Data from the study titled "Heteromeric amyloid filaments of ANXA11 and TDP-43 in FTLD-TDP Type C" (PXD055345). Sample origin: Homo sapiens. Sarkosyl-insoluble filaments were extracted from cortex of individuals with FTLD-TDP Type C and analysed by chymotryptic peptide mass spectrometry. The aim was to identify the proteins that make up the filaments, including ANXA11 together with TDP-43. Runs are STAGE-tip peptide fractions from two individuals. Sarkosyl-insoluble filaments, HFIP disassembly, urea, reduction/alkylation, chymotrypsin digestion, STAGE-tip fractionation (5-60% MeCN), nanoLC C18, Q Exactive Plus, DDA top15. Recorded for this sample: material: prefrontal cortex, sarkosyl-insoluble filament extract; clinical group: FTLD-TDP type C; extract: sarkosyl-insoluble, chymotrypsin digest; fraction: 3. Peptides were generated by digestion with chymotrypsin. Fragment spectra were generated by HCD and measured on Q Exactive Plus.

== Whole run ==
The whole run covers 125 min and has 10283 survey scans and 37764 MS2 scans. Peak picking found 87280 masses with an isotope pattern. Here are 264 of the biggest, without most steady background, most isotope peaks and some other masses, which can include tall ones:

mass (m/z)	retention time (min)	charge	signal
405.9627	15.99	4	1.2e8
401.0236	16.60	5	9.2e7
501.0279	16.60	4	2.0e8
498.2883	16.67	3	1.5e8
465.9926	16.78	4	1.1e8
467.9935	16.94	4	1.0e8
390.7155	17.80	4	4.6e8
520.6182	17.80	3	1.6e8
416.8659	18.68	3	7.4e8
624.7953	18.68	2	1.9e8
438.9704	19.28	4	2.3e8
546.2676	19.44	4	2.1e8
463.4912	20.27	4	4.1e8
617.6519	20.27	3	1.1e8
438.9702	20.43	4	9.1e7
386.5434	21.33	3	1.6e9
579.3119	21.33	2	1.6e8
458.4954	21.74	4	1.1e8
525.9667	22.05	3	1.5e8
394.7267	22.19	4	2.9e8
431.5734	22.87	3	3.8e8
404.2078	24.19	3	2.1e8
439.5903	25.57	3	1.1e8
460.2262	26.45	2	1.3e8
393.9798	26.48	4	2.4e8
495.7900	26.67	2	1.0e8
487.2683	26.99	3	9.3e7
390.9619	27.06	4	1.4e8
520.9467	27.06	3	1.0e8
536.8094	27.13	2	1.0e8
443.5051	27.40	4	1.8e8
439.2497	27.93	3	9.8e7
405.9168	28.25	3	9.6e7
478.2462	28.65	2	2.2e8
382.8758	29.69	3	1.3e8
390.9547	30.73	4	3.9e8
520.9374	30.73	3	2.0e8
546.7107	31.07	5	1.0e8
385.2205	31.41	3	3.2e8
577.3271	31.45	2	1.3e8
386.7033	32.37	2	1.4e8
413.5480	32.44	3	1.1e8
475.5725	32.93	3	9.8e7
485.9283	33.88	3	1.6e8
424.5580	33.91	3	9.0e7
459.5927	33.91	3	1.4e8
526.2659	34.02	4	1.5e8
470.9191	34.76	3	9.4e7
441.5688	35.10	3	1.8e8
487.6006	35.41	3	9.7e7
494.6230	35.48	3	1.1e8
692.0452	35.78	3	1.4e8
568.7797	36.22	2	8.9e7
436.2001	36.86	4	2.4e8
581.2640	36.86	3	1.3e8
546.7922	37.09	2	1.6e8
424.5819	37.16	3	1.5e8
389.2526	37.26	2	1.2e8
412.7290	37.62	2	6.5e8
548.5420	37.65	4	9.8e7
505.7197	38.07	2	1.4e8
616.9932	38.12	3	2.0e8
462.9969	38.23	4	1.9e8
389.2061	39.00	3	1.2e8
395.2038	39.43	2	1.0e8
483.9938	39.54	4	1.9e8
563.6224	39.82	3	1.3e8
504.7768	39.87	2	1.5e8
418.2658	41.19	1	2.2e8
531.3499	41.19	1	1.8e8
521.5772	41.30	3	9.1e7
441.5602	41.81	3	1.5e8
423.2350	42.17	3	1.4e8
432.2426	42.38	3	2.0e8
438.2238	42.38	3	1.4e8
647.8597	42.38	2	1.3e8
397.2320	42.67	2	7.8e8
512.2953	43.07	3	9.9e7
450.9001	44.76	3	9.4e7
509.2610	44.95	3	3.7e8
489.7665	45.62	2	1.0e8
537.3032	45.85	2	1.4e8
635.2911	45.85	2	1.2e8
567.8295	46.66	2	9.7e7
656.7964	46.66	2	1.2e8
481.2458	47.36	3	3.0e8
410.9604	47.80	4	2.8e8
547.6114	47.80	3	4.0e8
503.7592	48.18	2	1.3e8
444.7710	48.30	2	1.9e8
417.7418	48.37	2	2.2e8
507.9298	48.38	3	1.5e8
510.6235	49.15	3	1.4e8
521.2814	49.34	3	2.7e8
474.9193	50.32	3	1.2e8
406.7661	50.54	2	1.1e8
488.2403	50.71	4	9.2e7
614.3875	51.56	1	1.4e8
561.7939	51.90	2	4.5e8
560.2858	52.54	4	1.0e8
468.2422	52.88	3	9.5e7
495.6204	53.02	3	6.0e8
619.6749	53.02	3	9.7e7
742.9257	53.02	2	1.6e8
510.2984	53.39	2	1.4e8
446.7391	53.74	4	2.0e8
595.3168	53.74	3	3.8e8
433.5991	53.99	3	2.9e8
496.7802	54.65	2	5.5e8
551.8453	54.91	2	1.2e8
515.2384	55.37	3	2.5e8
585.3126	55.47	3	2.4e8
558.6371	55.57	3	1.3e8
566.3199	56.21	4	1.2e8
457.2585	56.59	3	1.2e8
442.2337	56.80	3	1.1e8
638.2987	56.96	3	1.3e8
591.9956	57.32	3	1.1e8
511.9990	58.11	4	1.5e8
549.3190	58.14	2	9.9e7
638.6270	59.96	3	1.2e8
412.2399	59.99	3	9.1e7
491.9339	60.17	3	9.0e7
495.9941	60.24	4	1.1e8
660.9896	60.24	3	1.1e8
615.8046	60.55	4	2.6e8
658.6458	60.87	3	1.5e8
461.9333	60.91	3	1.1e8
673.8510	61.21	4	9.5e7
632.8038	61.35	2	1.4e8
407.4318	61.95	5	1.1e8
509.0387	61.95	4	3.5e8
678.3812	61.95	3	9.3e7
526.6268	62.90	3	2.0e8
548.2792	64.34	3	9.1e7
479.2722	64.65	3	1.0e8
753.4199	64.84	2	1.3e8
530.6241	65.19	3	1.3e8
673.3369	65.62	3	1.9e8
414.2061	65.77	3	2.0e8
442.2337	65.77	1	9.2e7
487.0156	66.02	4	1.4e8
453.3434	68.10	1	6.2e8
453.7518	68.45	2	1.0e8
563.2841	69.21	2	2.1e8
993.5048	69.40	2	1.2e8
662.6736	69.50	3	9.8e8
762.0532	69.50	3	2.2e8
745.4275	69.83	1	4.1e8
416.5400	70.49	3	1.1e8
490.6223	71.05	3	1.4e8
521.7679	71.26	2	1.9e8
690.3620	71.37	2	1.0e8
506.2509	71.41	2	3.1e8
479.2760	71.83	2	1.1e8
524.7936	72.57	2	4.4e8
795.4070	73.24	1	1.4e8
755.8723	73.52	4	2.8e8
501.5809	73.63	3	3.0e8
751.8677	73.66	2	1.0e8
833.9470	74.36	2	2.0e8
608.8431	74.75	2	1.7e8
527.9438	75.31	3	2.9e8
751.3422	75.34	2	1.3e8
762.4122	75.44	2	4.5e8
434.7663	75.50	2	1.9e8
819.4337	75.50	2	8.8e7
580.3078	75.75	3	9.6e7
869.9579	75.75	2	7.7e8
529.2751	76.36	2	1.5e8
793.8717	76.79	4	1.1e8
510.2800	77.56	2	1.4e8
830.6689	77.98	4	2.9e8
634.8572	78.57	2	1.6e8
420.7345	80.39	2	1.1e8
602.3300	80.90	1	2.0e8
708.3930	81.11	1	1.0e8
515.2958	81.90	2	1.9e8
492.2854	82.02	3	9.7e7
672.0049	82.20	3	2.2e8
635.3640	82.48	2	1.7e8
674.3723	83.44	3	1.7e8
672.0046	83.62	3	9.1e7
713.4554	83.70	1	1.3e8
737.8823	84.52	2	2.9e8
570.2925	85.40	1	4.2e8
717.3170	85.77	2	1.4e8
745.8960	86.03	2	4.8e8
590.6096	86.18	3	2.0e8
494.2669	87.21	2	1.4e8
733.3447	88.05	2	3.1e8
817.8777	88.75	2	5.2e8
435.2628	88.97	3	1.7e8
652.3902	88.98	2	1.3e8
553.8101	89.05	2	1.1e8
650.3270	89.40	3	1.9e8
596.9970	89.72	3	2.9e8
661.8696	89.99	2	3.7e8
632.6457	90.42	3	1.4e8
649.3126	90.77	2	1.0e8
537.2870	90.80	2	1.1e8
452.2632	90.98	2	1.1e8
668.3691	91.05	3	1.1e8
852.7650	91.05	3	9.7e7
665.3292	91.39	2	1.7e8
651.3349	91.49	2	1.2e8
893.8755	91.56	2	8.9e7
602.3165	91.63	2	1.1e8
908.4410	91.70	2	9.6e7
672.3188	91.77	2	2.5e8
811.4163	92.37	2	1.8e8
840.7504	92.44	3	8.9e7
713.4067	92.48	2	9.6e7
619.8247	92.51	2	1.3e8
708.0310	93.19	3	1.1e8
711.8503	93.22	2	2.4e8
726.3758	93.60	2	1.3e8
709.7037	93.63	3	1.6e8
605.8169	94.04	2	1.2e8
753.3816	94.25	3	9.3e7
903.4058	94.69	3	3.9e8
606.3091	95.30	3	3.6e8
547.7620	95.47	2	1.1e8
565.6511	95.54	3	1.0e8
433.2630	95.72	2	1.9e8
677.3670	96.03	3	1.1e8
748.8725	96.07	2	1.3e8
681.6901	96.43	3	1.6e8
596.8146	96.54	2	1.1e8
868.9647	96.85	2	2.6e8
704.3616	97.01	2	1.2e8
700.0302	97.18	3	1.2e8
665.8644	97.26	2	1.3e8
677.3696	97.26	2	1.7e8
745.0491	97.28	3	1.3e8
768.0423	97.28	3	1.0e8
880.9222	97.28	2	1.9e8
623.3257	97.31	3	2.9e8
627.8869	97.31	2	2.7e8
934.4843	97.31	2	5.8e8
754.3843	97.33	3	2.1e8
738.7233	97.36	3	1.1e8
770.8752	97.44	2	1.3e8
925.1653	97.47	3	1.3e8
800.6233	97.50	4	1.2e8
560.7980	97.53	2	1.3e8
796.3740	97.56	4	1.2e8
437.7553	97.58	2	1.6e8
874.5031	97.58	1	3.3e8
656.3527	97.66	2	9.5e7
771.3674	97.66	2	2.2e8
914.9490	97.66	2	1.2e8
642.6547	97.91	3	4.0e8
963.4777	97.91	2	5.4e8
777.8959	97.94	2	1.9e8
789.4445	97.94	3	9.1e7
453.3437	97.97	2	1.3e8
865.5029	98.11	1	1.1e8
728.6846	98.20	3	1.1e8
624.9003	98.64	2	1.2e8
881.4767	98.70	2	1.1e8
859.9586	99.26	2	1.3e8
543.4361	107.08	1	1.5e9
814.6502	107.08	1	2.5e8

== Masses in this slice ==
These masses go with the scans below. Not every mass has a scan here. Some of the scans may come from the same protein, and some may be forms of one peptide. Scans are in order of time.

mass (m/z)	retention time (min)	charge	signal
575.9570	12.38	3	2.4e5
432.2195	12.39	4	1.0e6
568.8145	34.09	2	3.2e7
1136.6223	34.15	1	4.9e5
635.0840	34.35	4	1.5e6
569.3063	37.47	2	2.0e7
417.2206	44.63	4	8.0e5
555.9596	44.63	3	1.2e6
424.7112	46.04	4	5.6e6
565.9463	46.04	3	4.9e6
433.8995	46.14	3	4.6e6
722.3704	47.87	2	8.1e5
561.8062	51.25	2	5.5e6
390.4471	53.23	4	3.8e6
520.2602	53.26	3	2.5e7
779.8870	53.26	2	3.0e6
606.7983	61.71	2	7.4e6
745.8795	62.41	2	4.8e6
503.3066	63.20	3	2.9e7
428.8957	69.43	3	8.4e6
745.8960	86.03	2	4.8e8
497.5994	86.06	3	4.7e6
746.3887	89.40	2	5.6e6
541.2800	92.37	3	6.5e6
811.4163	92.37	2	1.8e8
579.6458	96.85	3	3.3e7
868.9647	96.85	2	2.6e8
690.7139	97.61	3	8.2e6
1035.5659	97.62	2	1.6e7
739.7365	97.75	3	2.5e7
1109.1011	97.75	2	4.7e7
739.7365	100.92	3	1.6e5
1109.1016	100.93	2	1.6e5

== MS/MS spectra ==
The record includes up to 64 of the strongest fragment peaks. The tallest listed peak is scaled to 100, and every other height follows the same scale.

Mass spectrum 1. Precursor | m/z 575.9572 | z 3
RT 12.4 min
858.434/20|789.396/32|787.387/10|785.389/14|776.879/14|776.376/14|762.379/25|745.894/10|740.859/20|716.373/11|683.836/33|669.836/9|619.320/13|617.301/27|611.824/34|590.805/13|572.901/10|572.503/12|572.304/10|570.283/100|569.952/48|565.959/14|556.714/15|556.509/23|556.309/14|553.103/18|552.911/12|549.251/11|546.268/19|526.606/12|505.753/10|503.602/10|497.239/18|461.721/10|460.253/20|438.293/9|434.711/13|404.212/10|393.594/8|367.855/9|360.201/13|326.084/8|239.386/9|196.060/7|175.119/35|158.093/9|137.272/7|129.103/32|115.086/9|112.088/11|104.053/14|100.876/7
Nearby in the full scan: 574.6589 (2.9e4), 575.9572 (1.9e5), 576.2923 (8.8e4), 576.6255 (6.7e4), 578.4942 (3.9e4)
Putative peptide: MSERHARAAVAGENAR (confidence 99%)
From: RNA-binding Raly-like protein (RALYL, Q86SE5)
Peaks accounted for: 104.053 M immonium, 112.088 R-17 immonium, 158.093 y1-17, 175.119 y1, 360.201 y3, 434.711 b7(2+), 460.253 y13(3+), 461.721 b8-17(2+), 497.239 b9-17(2+), 505.753 b9(2+), 546.268 y5, 569.952 p-18(3+), 570.283 p-17(3+), 590.805 b11(2+), 611.824 y12(2+), 617.301 y6, 619.320 b12(2+), 683.836 b13(2+), 716.373 y7, 740.859 b14(2+), 745.894 y14-17(2+), 776.376 b15(2+), 776.879 b15(2+) isotope, 789.396 y15-17(2+), 858.434 y9

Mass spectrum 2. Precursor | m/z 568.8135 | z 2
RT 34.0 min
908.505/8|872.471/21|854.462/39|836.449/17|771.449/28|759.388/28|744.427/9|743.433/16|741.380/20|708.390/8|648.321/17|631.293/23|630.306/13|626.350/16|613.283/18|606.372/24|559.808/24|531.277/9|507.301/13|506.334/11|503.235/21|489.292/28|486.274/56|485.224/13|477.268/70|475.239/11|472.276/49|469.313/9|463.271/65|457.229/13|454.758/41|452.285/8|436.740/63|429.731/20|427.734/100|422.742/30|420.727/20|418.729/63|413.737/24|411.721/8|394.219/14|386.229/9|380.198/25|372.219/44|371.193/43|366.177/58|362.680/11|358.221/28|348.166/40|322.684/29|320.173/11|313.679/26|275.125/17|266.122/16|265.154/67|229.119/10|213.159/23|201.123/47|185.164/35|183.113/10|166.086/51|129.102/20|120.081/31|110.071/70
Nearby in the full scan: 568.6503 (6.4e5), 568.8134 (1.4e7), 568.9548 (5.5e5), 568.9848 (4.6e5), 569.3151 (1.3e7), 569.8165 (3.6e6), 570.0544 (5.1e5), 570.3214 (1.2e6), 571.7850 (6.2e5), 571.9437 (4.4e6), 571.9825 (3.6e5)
Putative peptide: EVHHQKLVF (confidence 99%)
From: Amyloid-beta precursor protein (APP, P05067)
Peaks accounted for: 110.071 H immonium, 120.081 F immonium, 166.086 y1, 185.164 internal LV-28, 201.123 a2, 213.159 internal LV, 229.119 b2, 265.154 y2, 266.122 internal HQ, 275.125 internal HH, 348.166 b3-18, 366.177 b3, 371.193 b6-18(2+), 380.198 b6(2+), 386.229 y6(2+), 394.219 internal HQK, 427.734 b7-18(2+), 436.740 b7(2+), 454.758 y7(2+), 469.313 internal QKLV, 475.239 a4, 477.268 b8-18(2+), 485.224 b4-18, 486.274 b8(2+), 503.235 b4, 506.334 y4, 507.301 internal HQKL, 531.277 internal HHQK, 559.808 p-18(2+), 613.283 b5-18, 631.293 b5, 741.380 b6-18, 759.388 b6, 771.449 y6, 854.462 b7-18, 872.471 b7, 908.505 y7

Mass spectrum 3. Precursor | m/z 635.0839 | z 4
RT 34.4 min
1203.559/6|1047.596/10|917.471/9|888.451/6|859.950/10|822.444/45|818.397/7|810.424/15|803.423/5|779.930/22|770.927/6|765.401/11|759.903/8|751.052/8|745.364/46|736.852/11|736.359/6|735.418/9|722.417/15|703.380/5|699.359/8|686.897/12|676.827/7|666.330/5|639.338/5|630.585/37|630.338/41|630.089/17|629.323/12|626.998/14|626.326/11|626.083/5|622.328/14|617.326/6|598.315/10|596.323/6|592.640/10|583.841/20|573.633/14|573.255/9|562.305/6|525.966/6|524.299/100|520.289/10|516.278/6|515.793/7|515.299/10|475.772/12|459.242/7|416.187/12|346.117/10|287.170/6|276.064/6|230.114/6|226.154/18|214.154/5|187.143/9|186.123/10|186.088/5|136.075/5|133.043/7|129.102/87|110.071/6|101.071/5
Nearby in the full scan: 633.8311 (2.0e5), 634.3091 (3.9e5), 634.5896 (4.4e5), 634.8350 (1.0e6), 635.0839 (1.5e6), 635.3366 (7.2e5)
Putative peptide: TGKTQTSNVTNKNDPKSINSRVF selected as M+1 (confidence 99%)
From: RNA-binding Raly-like protein (RALYL, Q86SE5)
Peaks accounted for: 101.071 Q immonium, 186.123 internal GK, 226.154 internal PK, 230.114 internal TQ, 287.170 b3, 459.242 b9(2+), 475.772 y8(2+), 515.299 y9-18(2+), 515.793 y9-17(2+), 516.278 b5, 524.299 y9(2+), 573.633 y15(3+), 617.326 b6, 622.328 y5, 630.338 p-18(4+), 630.585 p-17(4+), 735.418 y6, 736.359 b14-18(2+), 736.852 b14-17(2+), 745.364 b14(2+), 759.903 y13(2+), 810.424 y14(2+), 818.397 b8, 822.444 y7, 859.950 y15(2+), 917.471 b9, 1047.596 y9

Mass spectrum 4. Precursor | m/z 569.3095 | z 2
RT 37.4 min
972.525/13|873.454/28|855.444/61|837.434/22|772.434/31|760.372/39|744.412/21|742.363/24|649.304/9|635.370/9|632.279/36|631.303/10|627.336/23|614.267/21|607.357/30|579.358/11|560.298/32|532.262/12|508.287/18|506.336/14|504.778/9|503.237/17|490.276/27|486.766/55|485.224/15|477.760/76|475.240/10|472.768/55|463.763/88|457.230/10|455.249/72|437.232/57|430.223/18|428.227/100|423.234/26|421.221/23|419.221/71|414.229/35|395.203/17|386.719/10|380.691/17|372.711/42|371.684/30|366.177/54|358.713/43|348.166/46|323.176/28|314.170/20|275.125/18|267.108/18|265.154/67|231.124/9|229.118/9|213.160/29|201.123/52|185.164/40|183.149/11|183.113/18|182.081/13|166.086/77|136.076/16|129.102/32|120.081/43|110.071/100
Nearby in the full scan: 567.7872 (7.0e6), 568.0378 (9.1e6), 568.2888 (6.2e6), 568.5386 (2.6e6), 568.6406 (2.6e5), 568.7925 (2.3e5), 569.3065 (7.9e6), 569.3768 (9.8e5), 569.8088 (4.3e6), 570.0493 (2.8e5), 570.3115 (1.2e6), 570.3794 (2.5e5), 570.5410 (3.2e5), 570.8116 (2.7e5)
Relative to scan 2, the neutral mass is about 0.99 Da heavier. Recurring here: that scan's b2, b3, b4, y1, y2 and y4. Shifted by that mass, divided by the ion's charge: scan 2's b5 to 632.279, b6 to 760.372, b6(2+) to 380.691, b7 to 873.454, b7(2+) to 437.232.
Putative peptide: EVHHQ(deam)KLVF (confidence 90%)
From: Amyloid-beta precursor protein (APP, P05067)
Peaks accounted for: 110.071 H immonium, 120.081 F immonium, 166.086 y1, 185.164 internal LV-28, 201.123 a2, 213.160 internal LV, 229.118 b2, 265.154 y2, 267.108 internal HQ(deam), 275.125 internal HH, 348.166 b3-18, 366.177 b3, 371.684 b6-18(2+), 380.691 b6(2+), 386.719 y6(2+), 395.203 internal HQ(deam)K, 428.227 b7-18(2+), 437.232 b7(2+), 455.249 y7(2+), 475.240 a4, 477.760 b8-18(2+), 485.224 b4-18, 486.766 b8(2+), 503.237 b4, 504.778 y8(2+), 506.336 y4, 508.287 internal HQ(deam)KL, 532.262 internal HHQ(deam)K, 560.298 p-18(2+), 614.267 b5-18, 632.279 b5, 635.370 y5, 742.363 b6-18, 760.372 b6, 772.434 y6, 855.444 b7-18, 873.454 b7, 972.525 b8

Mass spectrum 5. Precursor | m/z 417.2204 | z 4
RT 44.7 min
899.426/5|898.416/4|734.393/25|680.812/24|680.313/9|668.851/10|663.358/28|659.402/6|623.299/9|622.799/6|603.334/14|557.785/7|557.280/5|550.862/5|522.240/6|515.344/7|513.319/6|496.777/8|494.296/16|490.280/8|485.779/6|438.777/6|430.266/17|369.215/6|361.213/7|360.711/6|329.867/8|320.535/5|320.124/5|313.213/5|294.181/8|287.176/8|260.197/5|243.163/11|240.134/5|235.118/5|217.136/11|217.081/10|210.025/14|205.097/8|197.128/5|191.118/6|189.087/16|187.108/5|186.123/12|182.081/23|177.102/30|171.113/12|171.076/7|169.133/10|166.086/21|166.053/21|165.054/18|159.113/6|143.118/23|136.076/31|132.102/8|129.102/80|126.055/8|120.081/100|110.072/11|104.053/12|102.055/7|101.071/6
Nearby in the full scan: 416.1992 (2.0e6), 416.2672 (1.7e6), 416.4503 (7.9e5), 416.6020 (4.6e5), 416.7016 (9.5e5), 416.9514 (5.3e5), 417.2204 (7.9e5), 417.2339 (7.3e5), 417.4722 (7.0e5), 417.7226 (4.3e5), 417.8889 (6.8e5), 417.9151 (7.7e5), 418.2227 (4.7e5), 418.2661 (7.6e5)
Putative peptide: SEIMAEKAANAAGKKF (confidence 90%)
From: Deoxynucleotidyltransferase terminal-interacting protein 2 (DNTTIP2, Q5QJE6)
Peaks accounted for: 102.055 E immonium, 104.053 M immonium, 120.081 F immonium, 166.086 y1, 189.087 a2, 217.081 b2, 294.181 y2, 603.334 y12(2+), 622.799 b13(2+), 668.851 y13(2+)

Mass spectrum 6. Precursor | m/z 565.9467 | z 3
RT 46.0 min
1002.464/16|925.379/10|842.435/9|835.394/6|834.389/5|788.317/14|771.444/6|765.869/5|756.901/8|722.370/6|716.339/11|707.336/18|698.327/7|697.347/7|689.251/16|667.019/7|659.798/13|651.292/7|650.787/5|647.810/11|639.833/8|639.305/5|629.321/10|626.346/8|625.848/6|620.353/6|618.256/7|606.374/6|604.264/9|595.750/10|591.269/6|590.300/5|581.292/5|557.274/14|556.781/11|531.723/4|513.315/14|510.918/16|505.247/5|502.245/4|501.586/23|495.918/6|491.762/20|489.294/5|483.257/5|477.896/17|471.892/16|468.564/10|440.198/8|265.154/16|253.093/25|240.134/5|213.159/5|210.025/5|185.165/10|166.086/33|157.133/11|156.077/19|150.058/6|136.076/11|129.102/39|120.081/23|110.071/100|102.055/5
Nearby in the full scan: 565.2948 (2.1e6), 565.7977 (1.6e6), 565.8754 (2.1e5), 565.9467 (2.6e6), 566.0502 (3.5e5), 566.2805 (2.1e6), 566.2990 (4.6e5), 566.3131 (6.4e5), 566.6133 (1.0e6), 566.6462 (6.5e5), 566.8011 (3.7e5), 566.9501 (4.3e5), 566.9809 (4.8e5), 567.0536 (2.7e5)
Against scan 2, this peptide measures about 559.21 Da heavier. Recurring here: that scan's y1, y2 and y6. Moved by the same mass, divided by the ion's charge: scan 2's b2 to 788.317 (b7 here), b3 to 925.379 (b8 here), b6(2+) to 659.798 (b11(2+) here), b7(2+) to 716.339 (b12(2+) here), b8(2+) to 765.869 (b13(2+) here).
Putative peptide: HDSGYEVHHQKLVF (confidence 99%)
From: Amyloid-beta precursor protein (APP, P05067)
Peaks accounted for: 102.055 E immonium, 110.071 H immonium, 120.081 F immonium, 136.076 Y immonium, 166.086 y1, 185.165 internal LV-28, 213.159 internal LV, 253.093 b2, 265.154 y2, 531.723 b9(2+), 595.750 b10(2+), 650.787 b11-18(2+), 651.292 b11-18(2+) isotope, 659.798 b11(2+), 689.251 b6, 707.336 b12-18(2+), 716.339 b12(2+), 722.370 y12(2+), 765.869 b13(2+), 771.444 y6, 788.317 b7, 925.379 b8

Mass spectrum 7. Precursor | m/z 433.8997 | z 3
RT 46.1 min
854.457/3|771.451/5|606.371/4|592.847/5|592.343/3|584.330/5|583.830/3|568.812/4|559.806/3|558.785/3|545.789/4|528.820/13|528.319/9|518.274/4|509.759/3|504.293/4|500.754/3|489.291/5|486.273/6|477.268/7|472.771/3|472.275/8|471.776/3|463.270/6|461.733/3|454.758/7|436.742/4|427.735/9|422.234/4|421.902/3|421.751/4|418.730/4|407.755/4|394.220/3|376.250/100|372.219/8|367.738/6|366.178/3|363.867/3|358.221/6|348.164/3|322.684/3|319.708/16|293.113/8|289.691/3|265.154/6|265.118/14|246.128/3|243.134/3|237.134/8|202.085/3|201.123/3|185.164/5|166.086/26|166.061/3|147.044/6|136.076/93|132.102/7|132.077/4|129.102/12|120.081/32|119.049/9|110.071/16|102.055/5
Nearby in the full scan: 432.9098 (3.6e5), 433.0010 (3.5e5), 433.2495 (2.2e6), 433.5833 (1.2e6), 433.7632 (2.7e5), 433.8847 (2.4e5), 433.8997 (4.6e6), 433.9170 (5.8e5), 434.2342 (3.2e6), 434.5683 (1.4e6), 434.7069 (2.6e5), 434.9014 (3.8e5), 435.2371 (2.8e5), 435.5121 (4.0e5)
Against scan 2, this peptide measures about 163.06 Da heavier. The peaks in common include that scan's y1, y2, y6 and y7(2+). Moved by the same mass, divided by the ion's charge: scan 2's b6(2+) to 461.733 (b7(2+) here), b7(2+) to 518.274 (b8(2+) here).
Putative peptide: YEVHHQKLVF (confidence 99%)
From: Amyloid-beta precursor protein (APP, P05067)
Peaks accounted for: 102.055 E immonium, 110.071 H immonium, 120.081 F immonium, 136.076 Y immonium, 166.086 y1, 265.118 a2, 265.154 y2, 293.113 b2, 348.164 internal EVH-18, 366.178 internal EVH, 394.220 internal HQK, 454.758 y7(2+), 461.733 b7(2+), 504.293 y8(2+), 509.759 b8-17(2+), 518.274 b8(2+), 559.806 y9-18(2+), 568.812 y9(2+), 771.451 y6

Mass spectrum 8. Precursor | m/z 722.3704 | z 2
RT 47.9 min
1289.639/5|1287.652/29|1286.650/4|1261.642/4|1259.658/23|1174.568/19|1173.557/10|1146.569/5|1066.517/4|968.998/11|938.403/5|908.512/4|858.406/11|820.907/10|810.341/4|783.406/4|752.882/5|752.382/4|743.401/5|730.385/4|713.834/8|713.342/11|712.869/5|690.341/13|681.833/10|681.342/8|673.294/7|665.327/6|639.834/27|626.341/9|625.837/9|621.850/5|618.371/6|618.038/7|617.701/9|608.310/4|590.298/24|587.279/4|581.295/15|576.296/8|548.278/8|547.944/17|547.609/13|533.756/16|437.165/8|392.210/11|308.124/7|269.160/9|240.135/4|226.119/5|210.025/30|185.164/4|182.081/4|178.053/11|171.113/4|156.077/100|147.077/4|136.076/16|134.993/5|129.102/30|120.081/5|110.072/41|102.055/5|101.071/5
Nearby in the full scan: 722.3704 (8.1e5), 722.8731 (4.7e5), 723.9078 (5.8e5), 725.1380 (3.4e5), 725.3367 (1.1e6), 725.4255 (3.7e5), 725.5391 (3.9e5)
Compared with scan 7, the neutral mass is about 144.05 Da heavier. Moved by the same mass, divided by the ion's charge: that scan's b2 to 437.165 (b4 here), b7(2+) to 533.756 (b9(2+) here), b8(2+) to 590.298 (b10(2+) here).
Putative peptide: SGYEVHHQKLVF (confidence 99%)
From: Amyloid-beta precursor protein (APP, P05067)
Peaks accounted for: 101.071 Q immonium, 102.055 E immonium, 110.072 H immonium, 120.081 F immonium, 136.076 Y immonium, 308.124 b3, 437.165 b4, 533.756 b9(2+), 581.295 b10-18(2+), 590.298 b10(2+), 639.834 b11(2+), 673.294 b6, 810.341 b7, 908.512 y7, 938.403 b8, 1066.517 b9, 1261.642 b11-17

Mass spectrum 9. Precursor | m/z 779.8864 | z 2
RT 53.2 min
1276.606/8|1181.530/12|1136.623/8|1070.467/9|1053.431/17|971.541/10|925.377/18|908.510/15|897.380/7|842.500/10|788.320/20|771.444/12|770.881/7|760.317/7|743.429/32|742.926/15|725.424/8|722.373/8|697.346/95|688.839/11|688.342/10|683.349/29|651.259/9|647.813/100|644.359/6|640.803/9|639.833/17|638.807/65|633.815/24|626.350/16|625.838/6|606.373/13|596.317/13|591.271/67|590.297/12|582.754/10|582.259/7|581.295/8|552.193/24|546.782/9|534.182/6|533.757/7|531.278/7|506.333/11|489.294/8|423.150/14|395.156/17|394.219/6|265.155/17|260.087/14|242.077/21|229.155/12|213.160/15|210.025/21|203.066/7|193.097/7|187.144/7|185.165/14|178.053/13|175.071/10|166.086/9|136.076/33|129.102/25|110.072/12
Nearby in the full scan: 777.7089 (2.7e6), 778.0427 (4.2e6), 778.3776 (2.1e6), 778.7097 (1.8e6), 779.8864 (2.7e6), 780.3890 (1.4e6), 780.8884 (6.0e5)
Compared with scan 8, this peptide measures about 115.03 Da heavier. Shared peaks include scan 8's y7. Shifted by that mass: that scan's b3 to 423.150 (b4 here), b4 to 552.193 (b5 here), b6 to 788.320 (b7 here), b7 to 925.377 (b8 here), b8 to 1053.431 (b9 here).
Putative peptide: DSGYEVHHQKLVF (confidence 99%)
From: Amyloid-beta precursor protein (APP, P05067)
Peaks accounted for: 110.072 H immonium, 136.076 Y immonium, 166.086 y1, 175.071 a2, 185.165 internal LV-28, 203.066 b2, 213.160 internal LV, 242.077 b3-18, 260.087 b3, 265.155 y2, 394.219 internal HQK, 395.156 a4, 423.150 b4, 506.333 y4, 531.278 internal HHQK, 534.182 b5-18, 552.193 b5, 582.259 b10-18(2+), 582.754 b10-17(2+), 591.271 b10(2+), 638.807 b11-18(2+), 647.813 b11(2+), 651.259 b6, 688.342 b12-18(2+), 688.839 b12-17(2+), 697.346 b12(2+), 722.373 y12(2+), 770.881 p-18(2+), 771.444 y6, 788.320 b7, 897.380 a8, 908.510 y7, 925.377 b8, 1053.431 b9, 1136.623 y9, 1181.530 b10, 1276.606 b11-18

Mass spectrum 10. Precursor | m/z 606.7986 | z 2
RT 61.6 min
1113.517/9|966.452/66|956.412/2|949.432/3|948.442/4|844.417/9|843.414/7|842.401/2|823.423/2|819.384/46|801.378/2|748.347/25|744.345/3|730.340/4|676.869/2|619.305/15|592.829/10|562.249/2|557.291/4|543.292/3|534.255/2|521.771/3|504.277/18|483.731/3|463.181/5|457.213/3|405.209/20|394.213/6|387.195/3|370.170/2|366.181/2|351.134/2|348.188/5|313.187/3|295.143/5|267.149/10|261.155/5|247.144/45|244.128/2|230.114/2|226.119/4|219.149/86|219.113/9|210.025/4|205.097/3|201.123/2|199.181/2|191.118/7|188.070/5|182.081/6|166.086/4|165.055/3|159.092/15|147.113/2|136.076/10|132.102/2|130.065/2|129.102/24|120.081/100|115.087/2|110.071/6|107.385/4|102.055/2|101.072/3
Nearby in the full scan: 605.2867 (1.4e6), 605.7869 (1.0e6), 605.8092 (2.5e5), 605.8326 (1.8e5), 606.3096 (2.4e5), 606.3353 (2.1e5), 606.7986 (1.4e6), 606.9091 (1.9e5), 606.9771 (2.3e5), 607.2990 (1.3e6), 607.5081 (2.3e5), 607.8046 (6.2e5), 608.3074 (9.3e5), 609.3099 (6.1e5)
Putative peptide: VFFAEDVGSNK (confidence 99%)
From: Amyloid-beta precursor protein (APP, P05067)
Peaks accounted for: 102.055 E immonium, 120.081 F immonium, 129.102 y1-18, 147.113 y1, 191.118 internal FA-28, 219.113 internal FA, 219.149 a2, 244.128 y2-17, 247.144 b2, 261.155 y2, 267.149 internal FF-28, 295.143 internal FF, 348.188 y3, 366.181 internal FFA, 387.195 y4-18, 394.213 b3, 405.209 y4, 463.181 internal FAED, 483.731 y9(2+), 504.277 y5, 619.305 y6, 730.340 y7-18, 748.347 y7, 801.378 y8-18, 819.384 y8, 948.442 y9-18, 949.432 y9-17, 966.452 y9, 1113.517 y10

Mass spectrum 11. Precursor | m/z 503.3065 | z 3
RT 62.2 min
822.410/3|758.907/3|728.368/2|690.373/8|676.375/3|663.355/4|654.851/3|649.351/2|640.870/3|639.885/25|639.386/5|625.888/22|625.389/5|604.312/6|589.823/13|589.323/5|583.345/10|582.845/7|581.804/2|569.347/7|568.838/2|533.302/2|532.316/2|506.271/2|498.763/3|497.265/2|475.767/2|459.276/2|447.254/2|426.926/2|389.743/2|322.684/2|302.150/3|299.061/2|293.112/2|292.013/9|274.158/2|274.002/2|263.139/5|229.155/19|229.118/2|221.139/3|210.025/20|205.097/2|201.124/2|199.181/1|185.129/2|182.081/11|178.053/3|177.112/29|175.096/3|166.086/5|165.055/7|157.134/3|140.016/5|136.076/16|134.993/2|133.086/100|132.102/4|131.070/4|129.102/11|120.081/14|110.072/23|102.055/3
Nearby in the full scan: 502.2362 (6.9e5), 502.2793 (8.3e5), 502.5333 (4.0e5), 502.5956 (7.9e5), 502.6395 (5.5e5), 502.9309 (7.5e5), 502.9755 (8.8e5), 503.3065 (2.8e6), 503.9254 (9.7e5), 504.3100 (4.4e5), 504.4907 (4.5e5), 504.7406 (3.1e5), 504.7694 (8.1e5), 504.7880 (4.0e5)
Putative peptide: HGRVPPPPRAVIPL selected as M+2 (confidence 65%)
From: RNA-binding Raly-like protein (RALYL, Q86SE5), if the peptide is right
Peaks accounted for: 110.072 H immonium, 132.102 y1, 229.155 y2, 274.158 b5(2+), 322.684 b6(2+), 533.302 b10(2+), 582.845 b11(2+), 583.345 b11(2+) isotope, 639.386 b12(2+), 639.885 b12(2+) isotope

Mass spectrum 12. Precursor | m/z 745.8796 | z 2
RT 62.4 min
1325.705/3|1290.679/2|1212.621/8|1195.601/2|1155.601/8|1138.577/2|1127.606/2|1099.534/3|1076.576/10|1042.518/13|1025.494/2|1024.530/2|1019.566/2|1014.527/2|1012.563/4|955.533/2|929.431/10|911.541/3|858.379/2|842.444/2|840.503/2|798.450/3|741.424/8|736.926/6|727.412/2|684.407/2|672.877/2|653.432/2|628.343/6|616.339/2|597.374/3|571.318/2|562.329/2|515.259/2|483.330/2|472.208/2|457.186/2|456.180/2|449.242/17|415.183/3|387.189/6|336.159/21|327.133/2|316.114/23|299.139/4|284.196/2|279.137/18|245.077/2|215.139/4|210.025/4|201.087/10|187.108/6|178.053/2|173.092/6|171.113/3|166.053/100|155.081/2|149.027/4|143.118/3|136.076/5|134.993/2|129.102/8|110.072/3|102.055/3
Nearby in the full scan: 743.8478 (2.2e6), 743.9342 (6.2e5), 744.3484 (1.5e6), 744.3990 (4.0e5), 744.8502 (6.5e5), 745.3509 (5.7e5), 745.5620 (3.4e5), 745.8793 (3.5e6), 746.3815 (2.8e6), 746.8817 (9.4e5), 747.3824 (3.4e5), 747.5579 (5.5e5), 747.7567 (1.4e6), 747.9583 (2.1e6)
Putative peptide: AEDVGSNKGAIIGLM(ox) (confidence 99%)
From: Amyloid-beta precursor protein (APP, P05067)
Peaks accounted for: 102.055 E immonium, 143.118 internal IG-28, 166.053 y1, 171.113 internal IG, 173.092 a2, 201.087 b2, 215.139 y2-64, 245.077 internal ED, 279.137 y2, 284.196 internal IIG, 316.114 b3, 336.159 y3, 387.189 a4, 415.183 b4, 449.242 y4, 472.208 b5, 562.329 y5, 929.431 b10, 1014.527 a11, 1025.494 b11-17, 1042.518 b11, 1076.576 y11, 1127.606 a12, 1138.577 b12-17, 1155.601 b12, 1195.601 b13-17, 1212.621 b13, 1290.679 y13, 1325.705 b14

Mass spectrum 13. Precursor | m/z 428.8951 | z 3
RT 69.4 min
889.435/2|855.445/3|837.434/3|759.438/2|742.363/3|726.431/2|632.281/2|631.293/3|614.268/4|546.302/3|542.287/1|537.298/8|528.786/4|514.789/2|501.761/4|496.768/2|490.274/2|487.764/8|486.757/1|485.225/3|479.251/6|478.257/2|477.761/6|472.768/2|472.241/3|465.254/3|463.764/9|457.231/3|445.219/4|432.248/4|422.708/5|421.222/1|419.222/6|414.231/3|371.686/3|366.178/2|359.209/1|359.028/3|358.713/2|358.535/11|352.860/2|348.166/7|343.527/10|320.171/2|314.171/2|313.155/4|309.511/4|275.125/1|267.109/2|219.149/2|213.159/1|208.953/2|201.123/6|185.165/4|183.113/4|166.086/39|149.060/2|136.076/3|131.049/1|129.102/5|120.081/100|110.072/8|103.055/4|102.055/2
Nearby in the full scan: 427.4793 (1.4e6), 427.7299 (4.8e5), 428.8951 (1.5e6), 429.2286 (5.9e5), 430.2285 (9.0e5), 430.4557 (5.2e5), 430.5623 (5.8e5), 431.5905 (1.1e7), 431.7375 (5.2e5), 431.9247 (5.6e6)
Compared with scan 4, this peptide measures about 147.06 Da heavier. The peaks in common include that scan's b3, b5 and y1. Moved by the same mass, divided by the ion's charge: scan 4's y7(2+) to 528.786 (y8(2+) here).
Putative peptide: EVHHQ(deam)KLVFF (confidence 98%)
From: Amyloid-beta precursor protein (APP, P05067)
Peaks accounted for: 102.055 a1, 110.072 H immonium, 120.081 F immonium, 166.086 y1, 185.165 internal LV-28, 201.123 a2, 213.159 internal LV, 267.109 internal HQ(deam), 275.125 internal HH, 313.155 y2, 348.166 b3-18, 352.860 y8(3+), 366.178 b3, 371.686 b6-18(2+), 477.761 b8-18(2+), 478.257 b8-17(2+), 485.225 b4-18, 528.786 y8(2+), 614.268 b5-18, 632.281 b5, 742.363 b6-18, 855.445 b7-18

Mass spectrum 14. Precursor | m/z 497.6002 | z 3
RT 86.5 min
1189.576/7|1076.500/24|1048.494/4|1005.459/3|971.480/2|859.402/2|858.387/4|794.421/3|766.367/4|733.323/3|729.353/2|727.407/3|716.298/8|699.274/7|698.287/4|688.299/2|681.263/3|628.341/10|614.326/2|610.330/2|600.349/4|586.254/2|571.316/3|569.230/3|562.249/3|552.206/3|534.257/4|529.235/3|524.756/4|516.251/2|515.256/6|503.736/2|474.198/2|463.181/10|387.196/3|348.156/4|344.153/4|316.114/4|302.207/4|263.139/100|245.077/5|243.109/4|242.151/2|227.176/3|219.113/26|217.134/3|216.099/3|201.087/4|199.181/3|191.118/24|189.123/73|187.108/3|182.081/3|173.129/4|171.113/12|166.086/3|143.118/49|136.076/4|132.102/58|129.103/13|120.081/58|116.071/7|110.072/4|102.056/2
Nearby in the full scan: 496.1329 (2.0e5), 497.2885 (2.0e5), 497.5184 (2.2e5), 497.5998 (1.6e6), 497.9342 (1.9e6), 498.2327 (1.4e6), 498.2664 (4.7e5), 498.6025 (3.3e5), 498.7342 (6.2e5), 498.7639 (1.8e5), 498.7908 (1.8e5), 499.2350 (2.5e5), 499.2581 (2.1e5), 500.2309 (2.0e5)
Putative peptide: FAEDVGSNKGAIIGL (confidence 99%)
From: Amyloid-beta precursor protein (APP, P05067)
Peaks accounted for: 102.056 E immonium, 120.081 F immonium, 132.102 y1, 171.113 y2-18, 189.123 y2, 191.118 a2, 199.181 internal II-28, 201.087 internal AE, 219.113 b2, 227.176 internal II, 242.151 internal GAI, 245.077 internal ED, 302.207 y3, 316.114 internal AED, 348.156 b3, 387.196 internal GSNK, 463.181 b4, 534.257 a5, 562.249 b5, 688.299 b7-18, 1005.459 b10, 1076.500 b11, 1189.576 b12

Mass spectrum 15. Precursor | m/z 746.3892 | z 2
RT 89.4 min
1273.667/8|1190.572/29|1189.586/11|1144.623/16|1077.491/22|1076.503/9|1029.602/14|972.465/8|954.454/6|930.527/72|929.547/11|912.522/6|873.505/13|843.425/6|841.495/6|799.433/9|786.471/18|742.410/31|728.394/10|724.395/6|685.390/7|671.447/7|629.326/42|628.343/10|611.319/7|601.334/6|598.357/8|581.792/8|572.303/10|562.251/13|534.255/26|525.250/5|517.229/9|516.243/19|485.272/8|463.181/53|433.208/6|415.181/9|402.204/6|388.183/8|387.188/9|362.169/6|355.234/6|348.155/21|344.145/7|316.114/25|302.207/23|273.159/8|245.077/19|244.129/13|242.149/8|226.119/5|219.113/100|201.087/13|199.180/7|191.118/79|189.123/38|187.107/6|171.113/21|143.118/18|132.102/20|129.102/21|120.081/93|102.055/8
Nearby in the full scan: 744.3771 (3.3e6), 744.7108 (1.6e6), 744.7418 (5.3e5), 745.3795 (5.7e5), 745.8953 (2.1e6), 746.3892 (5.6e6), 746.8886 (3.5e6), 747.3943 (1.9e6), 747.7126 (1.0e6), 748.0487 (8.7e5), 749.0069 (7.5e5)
Compared with scan 14, the neutral mass is about 0.99 Da heavier. Recurring here: scan 14's b2, b3, b4, b5, y1, y2 and y3. Shifted by that mass: scan 14's b11 to 1077.491, b12 to 1190.572.
Putative peptide: FAEDVGSN(deam)KGAIIGL (confidence 98%)
From: Amyloid-beta precursor protein (APP, P05067)
Peaks accounted for: 102.055 E immonium, 120.081 F immonium, 132.102 y1, 171.113 y2-18, 189.123 y2, 191.118 a2, 201.087 internal AE, 219.113 b2, 242.149 internal GAI, 244.129 internal N(deam)K, 245.077 internal ED, 302.207 y3, 316.114 internal AED, 344.145 internal EDV, 348.155 b3, 355.234 internal GAII, 388.183 internal GSN(deam)K, 415.181 internal AEDV, 463.181 b4, 534.255 a5, 562.251 b5, 671.447 y7, 786.471 y8, 873.505 y9, 912.522 y10-18, 930.527 y10, 1029.602 y11, 1077.491 b11, 1144.623 y12, 1190.572 b12, 1273.667 y13

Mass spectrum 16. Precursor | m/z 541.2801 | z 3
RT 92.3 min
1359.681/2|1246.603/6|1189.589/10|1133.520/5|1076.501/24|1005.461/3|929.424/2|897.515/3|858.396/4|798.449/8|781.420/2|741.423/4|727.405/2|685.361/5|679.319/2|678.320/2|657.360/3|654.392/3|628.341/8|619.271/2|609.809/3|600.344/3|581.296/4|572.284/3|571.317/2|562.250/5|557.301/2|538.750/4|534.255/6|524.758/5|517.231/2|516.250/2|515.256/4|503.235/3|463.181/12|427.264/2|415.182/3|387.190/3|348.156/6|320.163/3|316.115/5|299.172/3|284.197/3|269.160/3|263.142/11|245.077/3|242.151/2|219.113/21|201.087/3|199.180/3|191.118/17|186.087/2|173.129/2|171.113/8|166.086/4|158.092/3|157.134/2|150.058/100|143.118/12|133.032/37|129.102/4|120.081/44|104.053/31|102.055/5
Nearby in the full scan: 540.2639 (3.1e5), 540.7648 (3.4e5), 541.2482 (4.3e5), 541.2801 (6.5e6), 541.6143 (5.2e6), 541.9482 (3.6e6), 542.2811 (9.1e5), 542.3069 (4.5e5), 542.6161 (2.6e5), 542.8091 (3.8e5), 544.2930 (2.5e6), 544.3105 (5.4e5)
Relative to scan 14, the neutral mass is about 131.04 Da heavier. Recurring here: that scan's b2, b3, b4, b5, b10, b11 and b12. Moved by the same mass: that scan's y1 to 263.142 (y2 here), y2 to 320.163 (y3 here).
Putative peptide: FAEDVGSNKGAIIGLM (confidence 99%)
From: Amyloid-beta precursor protein (APP, P05067)
Peaks accounted for: 102.055 E immonium, 104.053 M immonium, 120.081 F immonium, 143.118 internal IG-28, 150.058 y1, 171.113 internal IG, 191.118 a2, 201.087 internal AE, 219.113 b2, 242.151 internal GAI, 245.077 internal ED, 263.142 y2, 284.197 internal IIG, 316.115 internal AED, 320.163 y3, 348.156 b3, 415.182 internal AEDV, 463.181 b4, 503.235 b10(2+), 534.255 a5, 538.750 b11(2+), 562.250 b5, 571.317 y12-18(2+), 619.271 b6, 1005.461 b10, 1076.501 b11, 1189.589 b12, 1359.681 b14

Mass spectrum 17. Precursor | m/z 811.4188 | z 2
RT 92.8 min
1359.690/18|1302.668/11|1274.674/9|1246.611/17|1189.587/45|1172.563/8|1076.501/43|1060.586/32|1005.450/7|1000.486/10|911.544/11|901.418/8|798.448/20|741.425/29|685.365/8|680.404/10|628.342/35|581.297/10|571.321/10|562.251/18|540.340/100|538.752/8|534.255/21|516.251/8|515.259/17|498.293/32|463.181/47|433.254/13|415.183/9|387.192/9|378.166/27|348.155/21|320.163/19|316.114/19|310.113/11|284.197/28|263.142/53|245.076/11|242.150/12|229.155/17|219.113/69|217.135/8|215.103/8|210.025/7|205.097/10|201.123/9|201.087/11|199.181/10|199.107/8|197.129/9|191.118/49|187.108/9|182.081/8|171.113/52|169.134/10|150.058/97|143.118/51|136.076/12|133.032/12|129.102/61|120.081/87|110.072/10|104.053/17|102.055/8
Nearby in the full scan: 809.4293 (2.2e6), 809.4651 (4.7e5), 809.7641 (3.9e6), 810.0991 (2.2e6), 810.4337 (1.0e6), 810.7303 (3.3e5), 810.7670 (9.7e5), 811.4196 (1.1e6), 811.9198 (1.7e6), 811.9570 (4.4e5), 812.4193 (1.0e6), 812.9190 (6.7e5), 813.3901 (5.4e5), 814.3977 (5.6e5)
The same neutral mass as scan 16, in a different charge state and at about the same time. The peaks in common include scan 16's b5, b11, b11(2+), b12, b14, y1, y2 and y3.
Putative peptide: FAEDVGSNKGAIIGLM (confidence 99%)
From: Amyloid-beta precursor protein (APP, P05067)
Peaks accounted for: 102.055 E immonium, 104.053 M immonium, 120.081 F immonium, 143.118 internal IG-28, 150.058 y1, 171.113 internal IG, 187.108 internal DV-28, 191.118 a2, 201.087 internal AE, 215.103 internal DV, 219.113 b2, 242.150 internal GAI, 245.076 internal ED, 263.142 y2, 284.197 internal IIG, 316.114 internal AED, 320.163 y3, 348.155 b3, 415.183 internal AEDV, 463.181 b4, 534.255 a5, 538.752 b11(2+), 562.251 b5, 571.321 y12-18(2+), 1060.586 y11, 1076.501 b11, 1172.563 b12-17, 1189.587 b12, 1274.674 y13, 1302.668 b13, 1359.690 b14

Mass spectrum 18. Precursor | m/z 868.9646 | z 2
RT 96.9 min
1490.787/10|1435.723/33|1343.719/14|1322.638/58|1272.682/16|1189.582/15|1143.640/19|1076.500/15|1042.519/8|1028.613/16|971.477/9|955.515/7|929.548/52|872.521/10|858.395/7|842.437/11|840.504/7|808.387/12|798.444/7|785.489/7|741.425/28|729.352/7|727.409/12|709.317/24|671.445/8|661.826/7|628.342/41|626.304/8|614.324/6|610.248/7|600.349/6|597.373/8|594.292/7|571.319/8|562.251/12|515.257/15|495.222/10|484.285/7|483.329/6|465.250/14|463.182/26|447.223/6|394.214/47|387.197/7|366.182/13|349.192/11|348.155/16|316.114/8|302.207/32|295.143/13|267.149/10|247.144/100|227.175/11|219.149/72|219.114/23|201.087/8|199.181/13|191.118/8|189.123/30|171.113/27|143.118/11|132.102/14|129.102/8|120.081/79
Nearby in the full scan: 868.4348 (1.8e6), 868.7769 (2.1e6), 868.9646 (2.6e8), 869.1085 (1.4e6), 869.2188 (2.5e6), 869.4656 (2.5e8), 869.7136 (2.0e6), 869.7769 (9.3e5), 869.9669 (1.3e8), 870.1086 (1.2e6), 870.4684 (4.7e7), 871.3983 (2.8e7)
Relative to scan 14, this peptide measures about 246.14 Da heavier. Recurring here: scan 14's y1, y2 and y3. Moved by the same mass: that scan's b2 to 465.250 (b4 here), b3 to 594.292 (b5 here), b4 to 709.317 (b6 here), b5 to 808.387 (b7 here), b11 to 1322.638 (b13 here).
Putative peptide: VFFAEDVGSNKGAIIGL (confidence 99%)
From: Amyloid-beta precursor protein (APP, P05067)
Peaks accounted for: 120.081 F immonium, 132.102 y1, 171.113 y2-18, 189.123 y2, 191.118 internal FA-28, 199.181 internal II-28, 201.087 internal AE, 219.114 internal FA, 219.149 a2, 227.175 internal II, 247.144 b2, 267.149 internal FF-28, 295.143 internal FF, 302.207 y3, 316.114 internal AED, 348.155 internal FAE, 366.182 internal FFA, 387.197 internal GSNK, 394.214 b3, 463.182 internal FAED, 465.250 b4, 495.222 internal FFAE, 594.292 b5, 626.304 b12(2+), 661.826 b13(2+), 671.445 y7, 709.317 b6, 785.489 y8, 808.387 b7, 872.521 y9, 929.548 y10, 1028.613 y11, 1143.640 y12, 1272.682 y13, 1322.638 b13, 1343.719 y14, 1435.723 b14, 1490.787 y15

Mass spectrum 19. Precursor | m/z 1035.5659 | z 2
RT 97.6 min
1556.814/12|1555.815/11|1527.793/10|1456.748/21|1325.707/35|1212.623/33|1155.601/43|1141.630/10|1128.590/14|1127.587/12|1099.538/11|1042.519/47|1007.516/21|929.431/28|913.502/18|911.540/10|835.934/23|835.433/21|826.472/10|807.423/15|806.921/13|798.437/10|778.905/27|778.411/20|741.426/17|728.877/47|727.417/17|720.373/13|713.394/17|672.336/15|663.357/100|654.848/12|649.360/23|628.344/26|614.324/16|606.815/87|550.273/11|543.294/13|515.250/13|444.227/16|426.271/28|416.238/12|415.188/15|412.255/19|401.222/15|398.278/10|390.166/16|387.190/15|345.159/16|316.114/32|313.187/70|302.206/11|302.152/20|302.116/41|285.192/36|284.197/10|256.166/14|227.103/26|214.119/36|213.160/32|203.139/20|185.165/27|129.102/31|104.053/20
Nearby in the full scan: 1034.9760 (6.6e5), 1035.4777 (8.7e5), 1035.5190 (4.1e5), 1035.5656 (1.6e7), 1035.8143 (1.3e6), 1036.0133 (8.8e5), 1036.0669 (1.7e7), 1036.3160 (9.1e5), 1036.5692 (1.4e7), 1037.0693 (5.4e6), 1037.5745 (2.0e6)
Compared with scan 12, this peptide measures about 579.37 Da heavier. Shared peaks include scan 12's b3, b10, b11, b12, b13 and b14.
Putative peptide: AEDVGSNKGAIIGLMVGGVVIA (confidence 99%)
From: Amyloid-beta precursor protein (APP, P05067)
Peaks accounted for: 104.053 M immonium, 185.165 internal VI-28, 203.139 y2, 213.160 internal VI, 214.119 internal VGG, 256.166 internal GVV, 284.197 y3-18, 302.152 internal GLM, 302.206 y3, 313.187 internal VGGV, 316.114 b3, 345.159 internal MVGG, 401.222 internal GLMV, 606.815 b13(2+), 654.848 b14-17(2+), 663.357 b14(2+), 728.877 b15(2+), 778.411 b16(2+), 806.921 b17(2+), 807.423 b17(2+) isotope, 835.433 b18(2+), 835.934 b18(2+) isotope, 929.431 b10, 1042.519 b11, 1155.601 b12, 1212.623 b13, 1325.707 b14, 1456.748 b15, 1555.815 b16, 1556.814 b16 isotope

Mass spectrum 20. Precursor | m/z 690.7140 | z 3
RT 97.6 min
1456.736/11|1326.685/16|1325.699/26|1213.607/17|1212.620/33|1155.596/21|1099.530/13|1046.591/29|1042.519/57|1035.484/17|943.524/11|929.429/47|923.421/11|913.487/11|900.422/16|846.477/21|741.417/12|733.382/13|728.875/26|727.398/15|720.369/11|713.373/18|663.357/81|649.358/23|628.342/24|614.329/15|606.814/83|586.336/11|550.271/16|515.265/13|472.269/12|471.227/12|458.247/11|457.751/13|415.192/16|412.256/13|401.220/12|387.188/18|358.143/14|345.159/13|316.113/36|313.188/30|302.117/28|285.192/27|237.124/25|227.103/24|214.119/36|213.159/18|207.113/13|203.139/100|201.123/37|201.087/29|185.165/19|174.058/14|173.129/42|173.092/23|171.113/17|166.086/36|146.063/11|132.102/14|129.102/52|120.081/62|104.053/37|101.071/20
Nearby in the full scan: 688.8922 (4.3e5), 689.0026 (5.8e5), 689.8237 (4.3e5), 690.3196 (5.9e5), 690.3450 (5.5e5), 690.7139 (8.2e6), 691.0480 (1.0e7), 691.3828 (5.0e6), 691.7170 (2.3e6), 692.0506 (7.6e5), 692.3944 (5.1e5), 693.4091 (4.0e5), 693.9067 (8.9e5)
Same neutral mass as scan 19, in a different charge state and at about the same time. Recurring here: scan 19's b12, b13, b13(2+), b14, b14(2+), b15, b15(2+) and y2.
Putative peptide: AEDVGSNKGAIIGLMVGGVVIA (confidence 90%)
From: Amyloid-beta precursor protein (APP, P05067)
Peaks accounted for: 104.053 M immonium, 173.092 a2, 201.087 b2, 203.139 y2, 214.119 internal VGG, 313.188 internal VGGV, 316.113 b3, 345.159 internal MVGG, 401.220 internal GLMV, 606.814 b13(2+), 663.357 b14(2+), 720.369 b15-17(2+), 728.875 b15(2+), 929.429 b10, 1042.519 b11, 1155.596 b12, 1212.620 b13, 1325.699 b14, 1456.736 b15

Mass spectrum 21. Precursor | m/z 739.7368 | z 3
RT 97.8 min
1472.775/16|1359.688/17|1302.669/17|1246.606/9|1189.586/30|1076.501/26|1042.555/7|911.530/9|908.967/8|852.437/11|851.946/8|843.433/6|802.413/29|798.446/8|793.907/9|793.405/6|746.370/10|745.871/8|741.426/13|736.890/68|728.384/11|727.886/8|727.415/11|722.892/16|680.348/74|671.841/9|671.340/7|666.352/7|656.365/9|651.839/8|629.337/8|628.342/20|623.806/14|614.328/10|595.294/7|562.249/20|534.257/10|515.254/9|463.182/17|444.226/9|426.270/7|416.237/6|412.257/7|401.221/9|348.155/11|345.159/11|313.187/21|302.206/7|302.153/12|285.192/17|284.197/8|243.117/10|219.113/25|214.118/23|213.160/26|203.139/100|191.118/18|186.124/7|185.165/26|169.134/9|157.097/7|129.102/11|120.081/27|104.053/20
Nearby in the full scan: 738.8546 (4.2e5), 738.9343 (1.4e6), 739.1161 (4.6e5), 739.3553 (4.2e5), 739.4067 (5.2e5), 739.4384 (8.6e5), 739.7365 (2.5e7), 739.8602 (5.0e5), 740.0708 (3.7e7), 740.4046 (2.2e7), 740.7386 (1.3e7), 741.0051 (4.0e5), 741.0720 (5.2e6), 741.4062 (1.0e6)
Compared with scan 20, this peptide measures about 147.07 Da heavier. The peaks in common include scan 20's y2. Shifted by that mass: that scan's b2 to 348.155 (b3 here), b3 to 463.182 (b4 here), b10 to 1076.501 (b11 here), b11 to 1189.586 (b12 here), b12 to 1302.669 (b13 here).
Putative peptide: FAEDVGSNKGAIIGLMVGGVVIA (confidence 99%)
From: Amyloid-beta precursor protein (APP, P05067)
Peaks accounted for: 104.053 M immonium, 120.081 F immonium, 129.102 internal VG-28, 157.097 internal VG, 185.165 internal VI-28, 186.124 internal KG, 191.118 a2, 203.139 y2, 213.160 internal VI, 214.118 internal VGG, 219.113 b2, 284.197 y3-18, 302.153 internal GLM, 302.206 y3, 313.187 internal VGGV, 345.159 internal MVGG, 348.155 b3, 401.221 internal GLMV, 463.182 b4, 534.257 a5, 562.249 b5, 595.294 b12(2+), 651.839 b13(2+), 671.340 b14-18(2+), 671.841 b14-17(2+), 680.348 b14(2+), 727.886 b15-18(2+), 728.384 b15-17(2+), 736.890 b15(2+), 793.405 b16-18(2+), 793.907 b16-18(2+) isotope, 802.413 b16(2+), 843.433 b17-17(2+), 851.946 b17(2+), 908.967 b19(2+), 1076.501 b11, 1189.586 b12, 1302.669 b13, 1359.688 b14, 1472.775 b15

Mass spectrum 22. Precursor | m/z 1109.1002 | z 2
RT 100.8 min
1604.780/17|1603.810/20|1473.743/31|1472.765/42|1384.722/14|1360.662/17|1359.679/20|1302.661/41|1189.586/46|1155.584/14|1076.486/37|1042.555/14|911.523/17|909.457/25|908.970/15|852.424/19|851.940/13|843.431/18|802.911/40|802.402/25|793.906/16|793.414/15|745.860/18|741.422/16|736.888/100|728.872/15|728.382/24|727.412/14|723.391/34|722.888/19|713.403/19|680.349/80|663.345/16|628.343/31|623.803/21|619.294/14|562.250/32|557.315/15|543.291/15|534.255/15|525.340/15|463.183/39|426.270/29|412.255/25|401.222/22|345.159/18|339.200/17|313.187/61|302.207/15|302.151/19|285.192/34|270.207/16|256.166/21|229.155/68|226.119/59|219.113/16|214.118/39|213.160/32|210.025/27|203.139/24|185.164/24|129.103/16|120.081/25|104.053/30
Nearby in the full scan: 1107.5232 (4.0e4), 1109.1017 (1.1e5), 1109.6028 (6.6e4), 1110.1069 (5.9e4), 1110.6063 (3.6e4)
Same neutral mass as scan 21, at another charge, but 3 min later. Shared peaks include scan 21's b14(2+), b15, b15(2+), b16(2+), b17(2+), b19(2+), y2 and y3.
Putative peptide: FAEDVGSNKGAIIGLMVGGVVIA (confidence 99%)
From: Amyloid-beta precursor protein (APP, P05067)
Peaks accounted for: 104.053 M immonium, 120.081 F immonium, 185.164 internal VI-28, 203.139 y2, 213.160 internal VI, 214.118 internal VGG, 219.113 b2, 256.166 internal GVV, 302.151 internal GLM, 302.207 y3, 313.187 internal VGGV, 345.159 internal MVGG, 401.222 internal GLMV, 463.183 b4, 534.255 a5, 562.250 b5, 680.349 b14(2+), 728.382 b15-17(2+), 736.888 b15(2+), 793.414 b16-18(2+), 793.906 b16-17(2+), 802.402 b16(2+), 802.911 b16(2+) isotope, 843.431 b17-17(2+), 851.940 b17(2+), 908.970 b19(2+), 1076.486 b11, 1189.586 b12, 1302.661 b13, 1359.679 b14, 1472.765 b15, 1603.810 b16

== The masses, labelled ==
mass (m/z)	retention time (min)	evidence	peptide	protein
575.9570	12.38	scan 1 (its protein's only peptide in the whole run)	MSERHARAAVAGENAR	RALYL (rests on one peptide)
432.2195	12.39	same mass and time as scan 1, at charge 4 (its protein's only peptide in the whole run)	MSERHARAAVAGENAR	RALYL (rests on one peptide)
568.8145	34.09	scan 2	EVHHQKLVF	APP
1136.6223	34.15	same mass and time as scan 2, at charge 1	EVHHQKLVF	APP
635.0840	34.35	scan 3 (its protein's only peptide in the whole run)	TGKTQTSNVTNKNDPKSINSRVF selected as M+1	RALYL (rests on one peptide)
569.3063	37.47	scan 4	EVHHQ(deam)KLVF	APP
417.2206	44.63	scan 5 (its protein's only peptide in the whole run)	SEIMAEKAANAAGKKF	DNTTIP2 (rests on one peptide)
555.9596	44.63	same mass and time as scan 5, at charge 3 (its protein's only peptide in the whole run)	SEIMAEKAANAAGKKF	DNTTIP2 (rests on one peptide)
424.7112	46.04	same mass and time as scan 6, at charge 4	HDSGYEVHHQKLVF	APP
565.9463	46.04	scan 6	HDSGYEVHHQKLVF	APP
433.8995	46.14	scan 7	YEVHHQKLVF	APP
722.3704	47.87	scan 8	SGYEVHHQKLVF	APP
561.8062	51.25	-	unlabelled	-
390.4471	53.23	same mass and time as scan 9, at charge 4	DSGYEVHHQKLVF	APP
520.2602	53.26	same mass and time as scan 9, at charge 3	DSGYEVHHQKLVF	APP
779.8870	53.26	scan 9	DSGYEVHHQKLVF	APP
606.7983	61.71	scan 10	VFFAEDVGSNK	APP
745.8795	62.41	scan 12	AEDVGSNKGAIIGLM(ox)	APP
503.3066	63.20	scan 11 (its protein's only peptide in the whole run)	HGRVPPPPRAVIPL selected as M+2 (uncertain)	RALYL, if the peptide is right (rests on one peptide)
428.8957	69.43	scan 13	EVHHQ(deam)KLVFF	APP
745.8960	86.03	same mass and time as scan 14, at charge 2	FAEDVGSNKGAIIGL	APP
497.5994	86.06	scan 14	FAEDVGSNKGAIIGL	APP
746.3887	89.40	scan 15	FAEDVGSN(deam)KGAIIGL	APP
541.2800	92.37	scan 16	FAEDVGSNKGAIIGLM	APP
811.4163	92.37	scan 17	FAEDVGSNKGAIIGLM	APP
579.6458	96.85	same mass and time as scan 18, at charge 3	VFFAEDVGSNKGAIIGL	APP
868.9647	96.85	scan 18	VFFAEDVGSNKGAIIGL	APP
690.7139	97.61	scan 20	AEDVGSNKGAIIGLMVGGVVIA	APP
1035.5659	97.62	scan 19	AEDVGSNKGAIIGLMVGGVVIA	APP
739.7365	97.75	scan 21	FAEDVGSNKGAIIGLMVGGVVIA	APP
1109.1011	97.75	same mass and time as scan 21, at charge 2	FAEDVGSNKGAIIGLMVGGVVIA	APP
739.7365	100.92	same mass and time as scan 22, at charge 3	FAEDVGSNKGAIIGLMVGGVVIA	APP
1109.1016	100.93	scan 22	FAEDVGSNKGAIIGLMVGGVVIA	APP

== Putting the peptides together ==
- Scans 1 and 3: 2 peptides of RNA-binding Raly-like protein (RALYL, Q86SE5). These scans cover residues 2-24 and 63-78 of its 291 residues. Scan 11 may belong here too.
- Scans 2, 4, 6, 7, 8, 9, 10, 12, 13, 14, 15, 16, 17, 18, 19, 20, 21 and 22: 13 peptides of Amyloid-beta precursor protein (APP, P05067). These scans cover residues 677-713 of its 770 residues.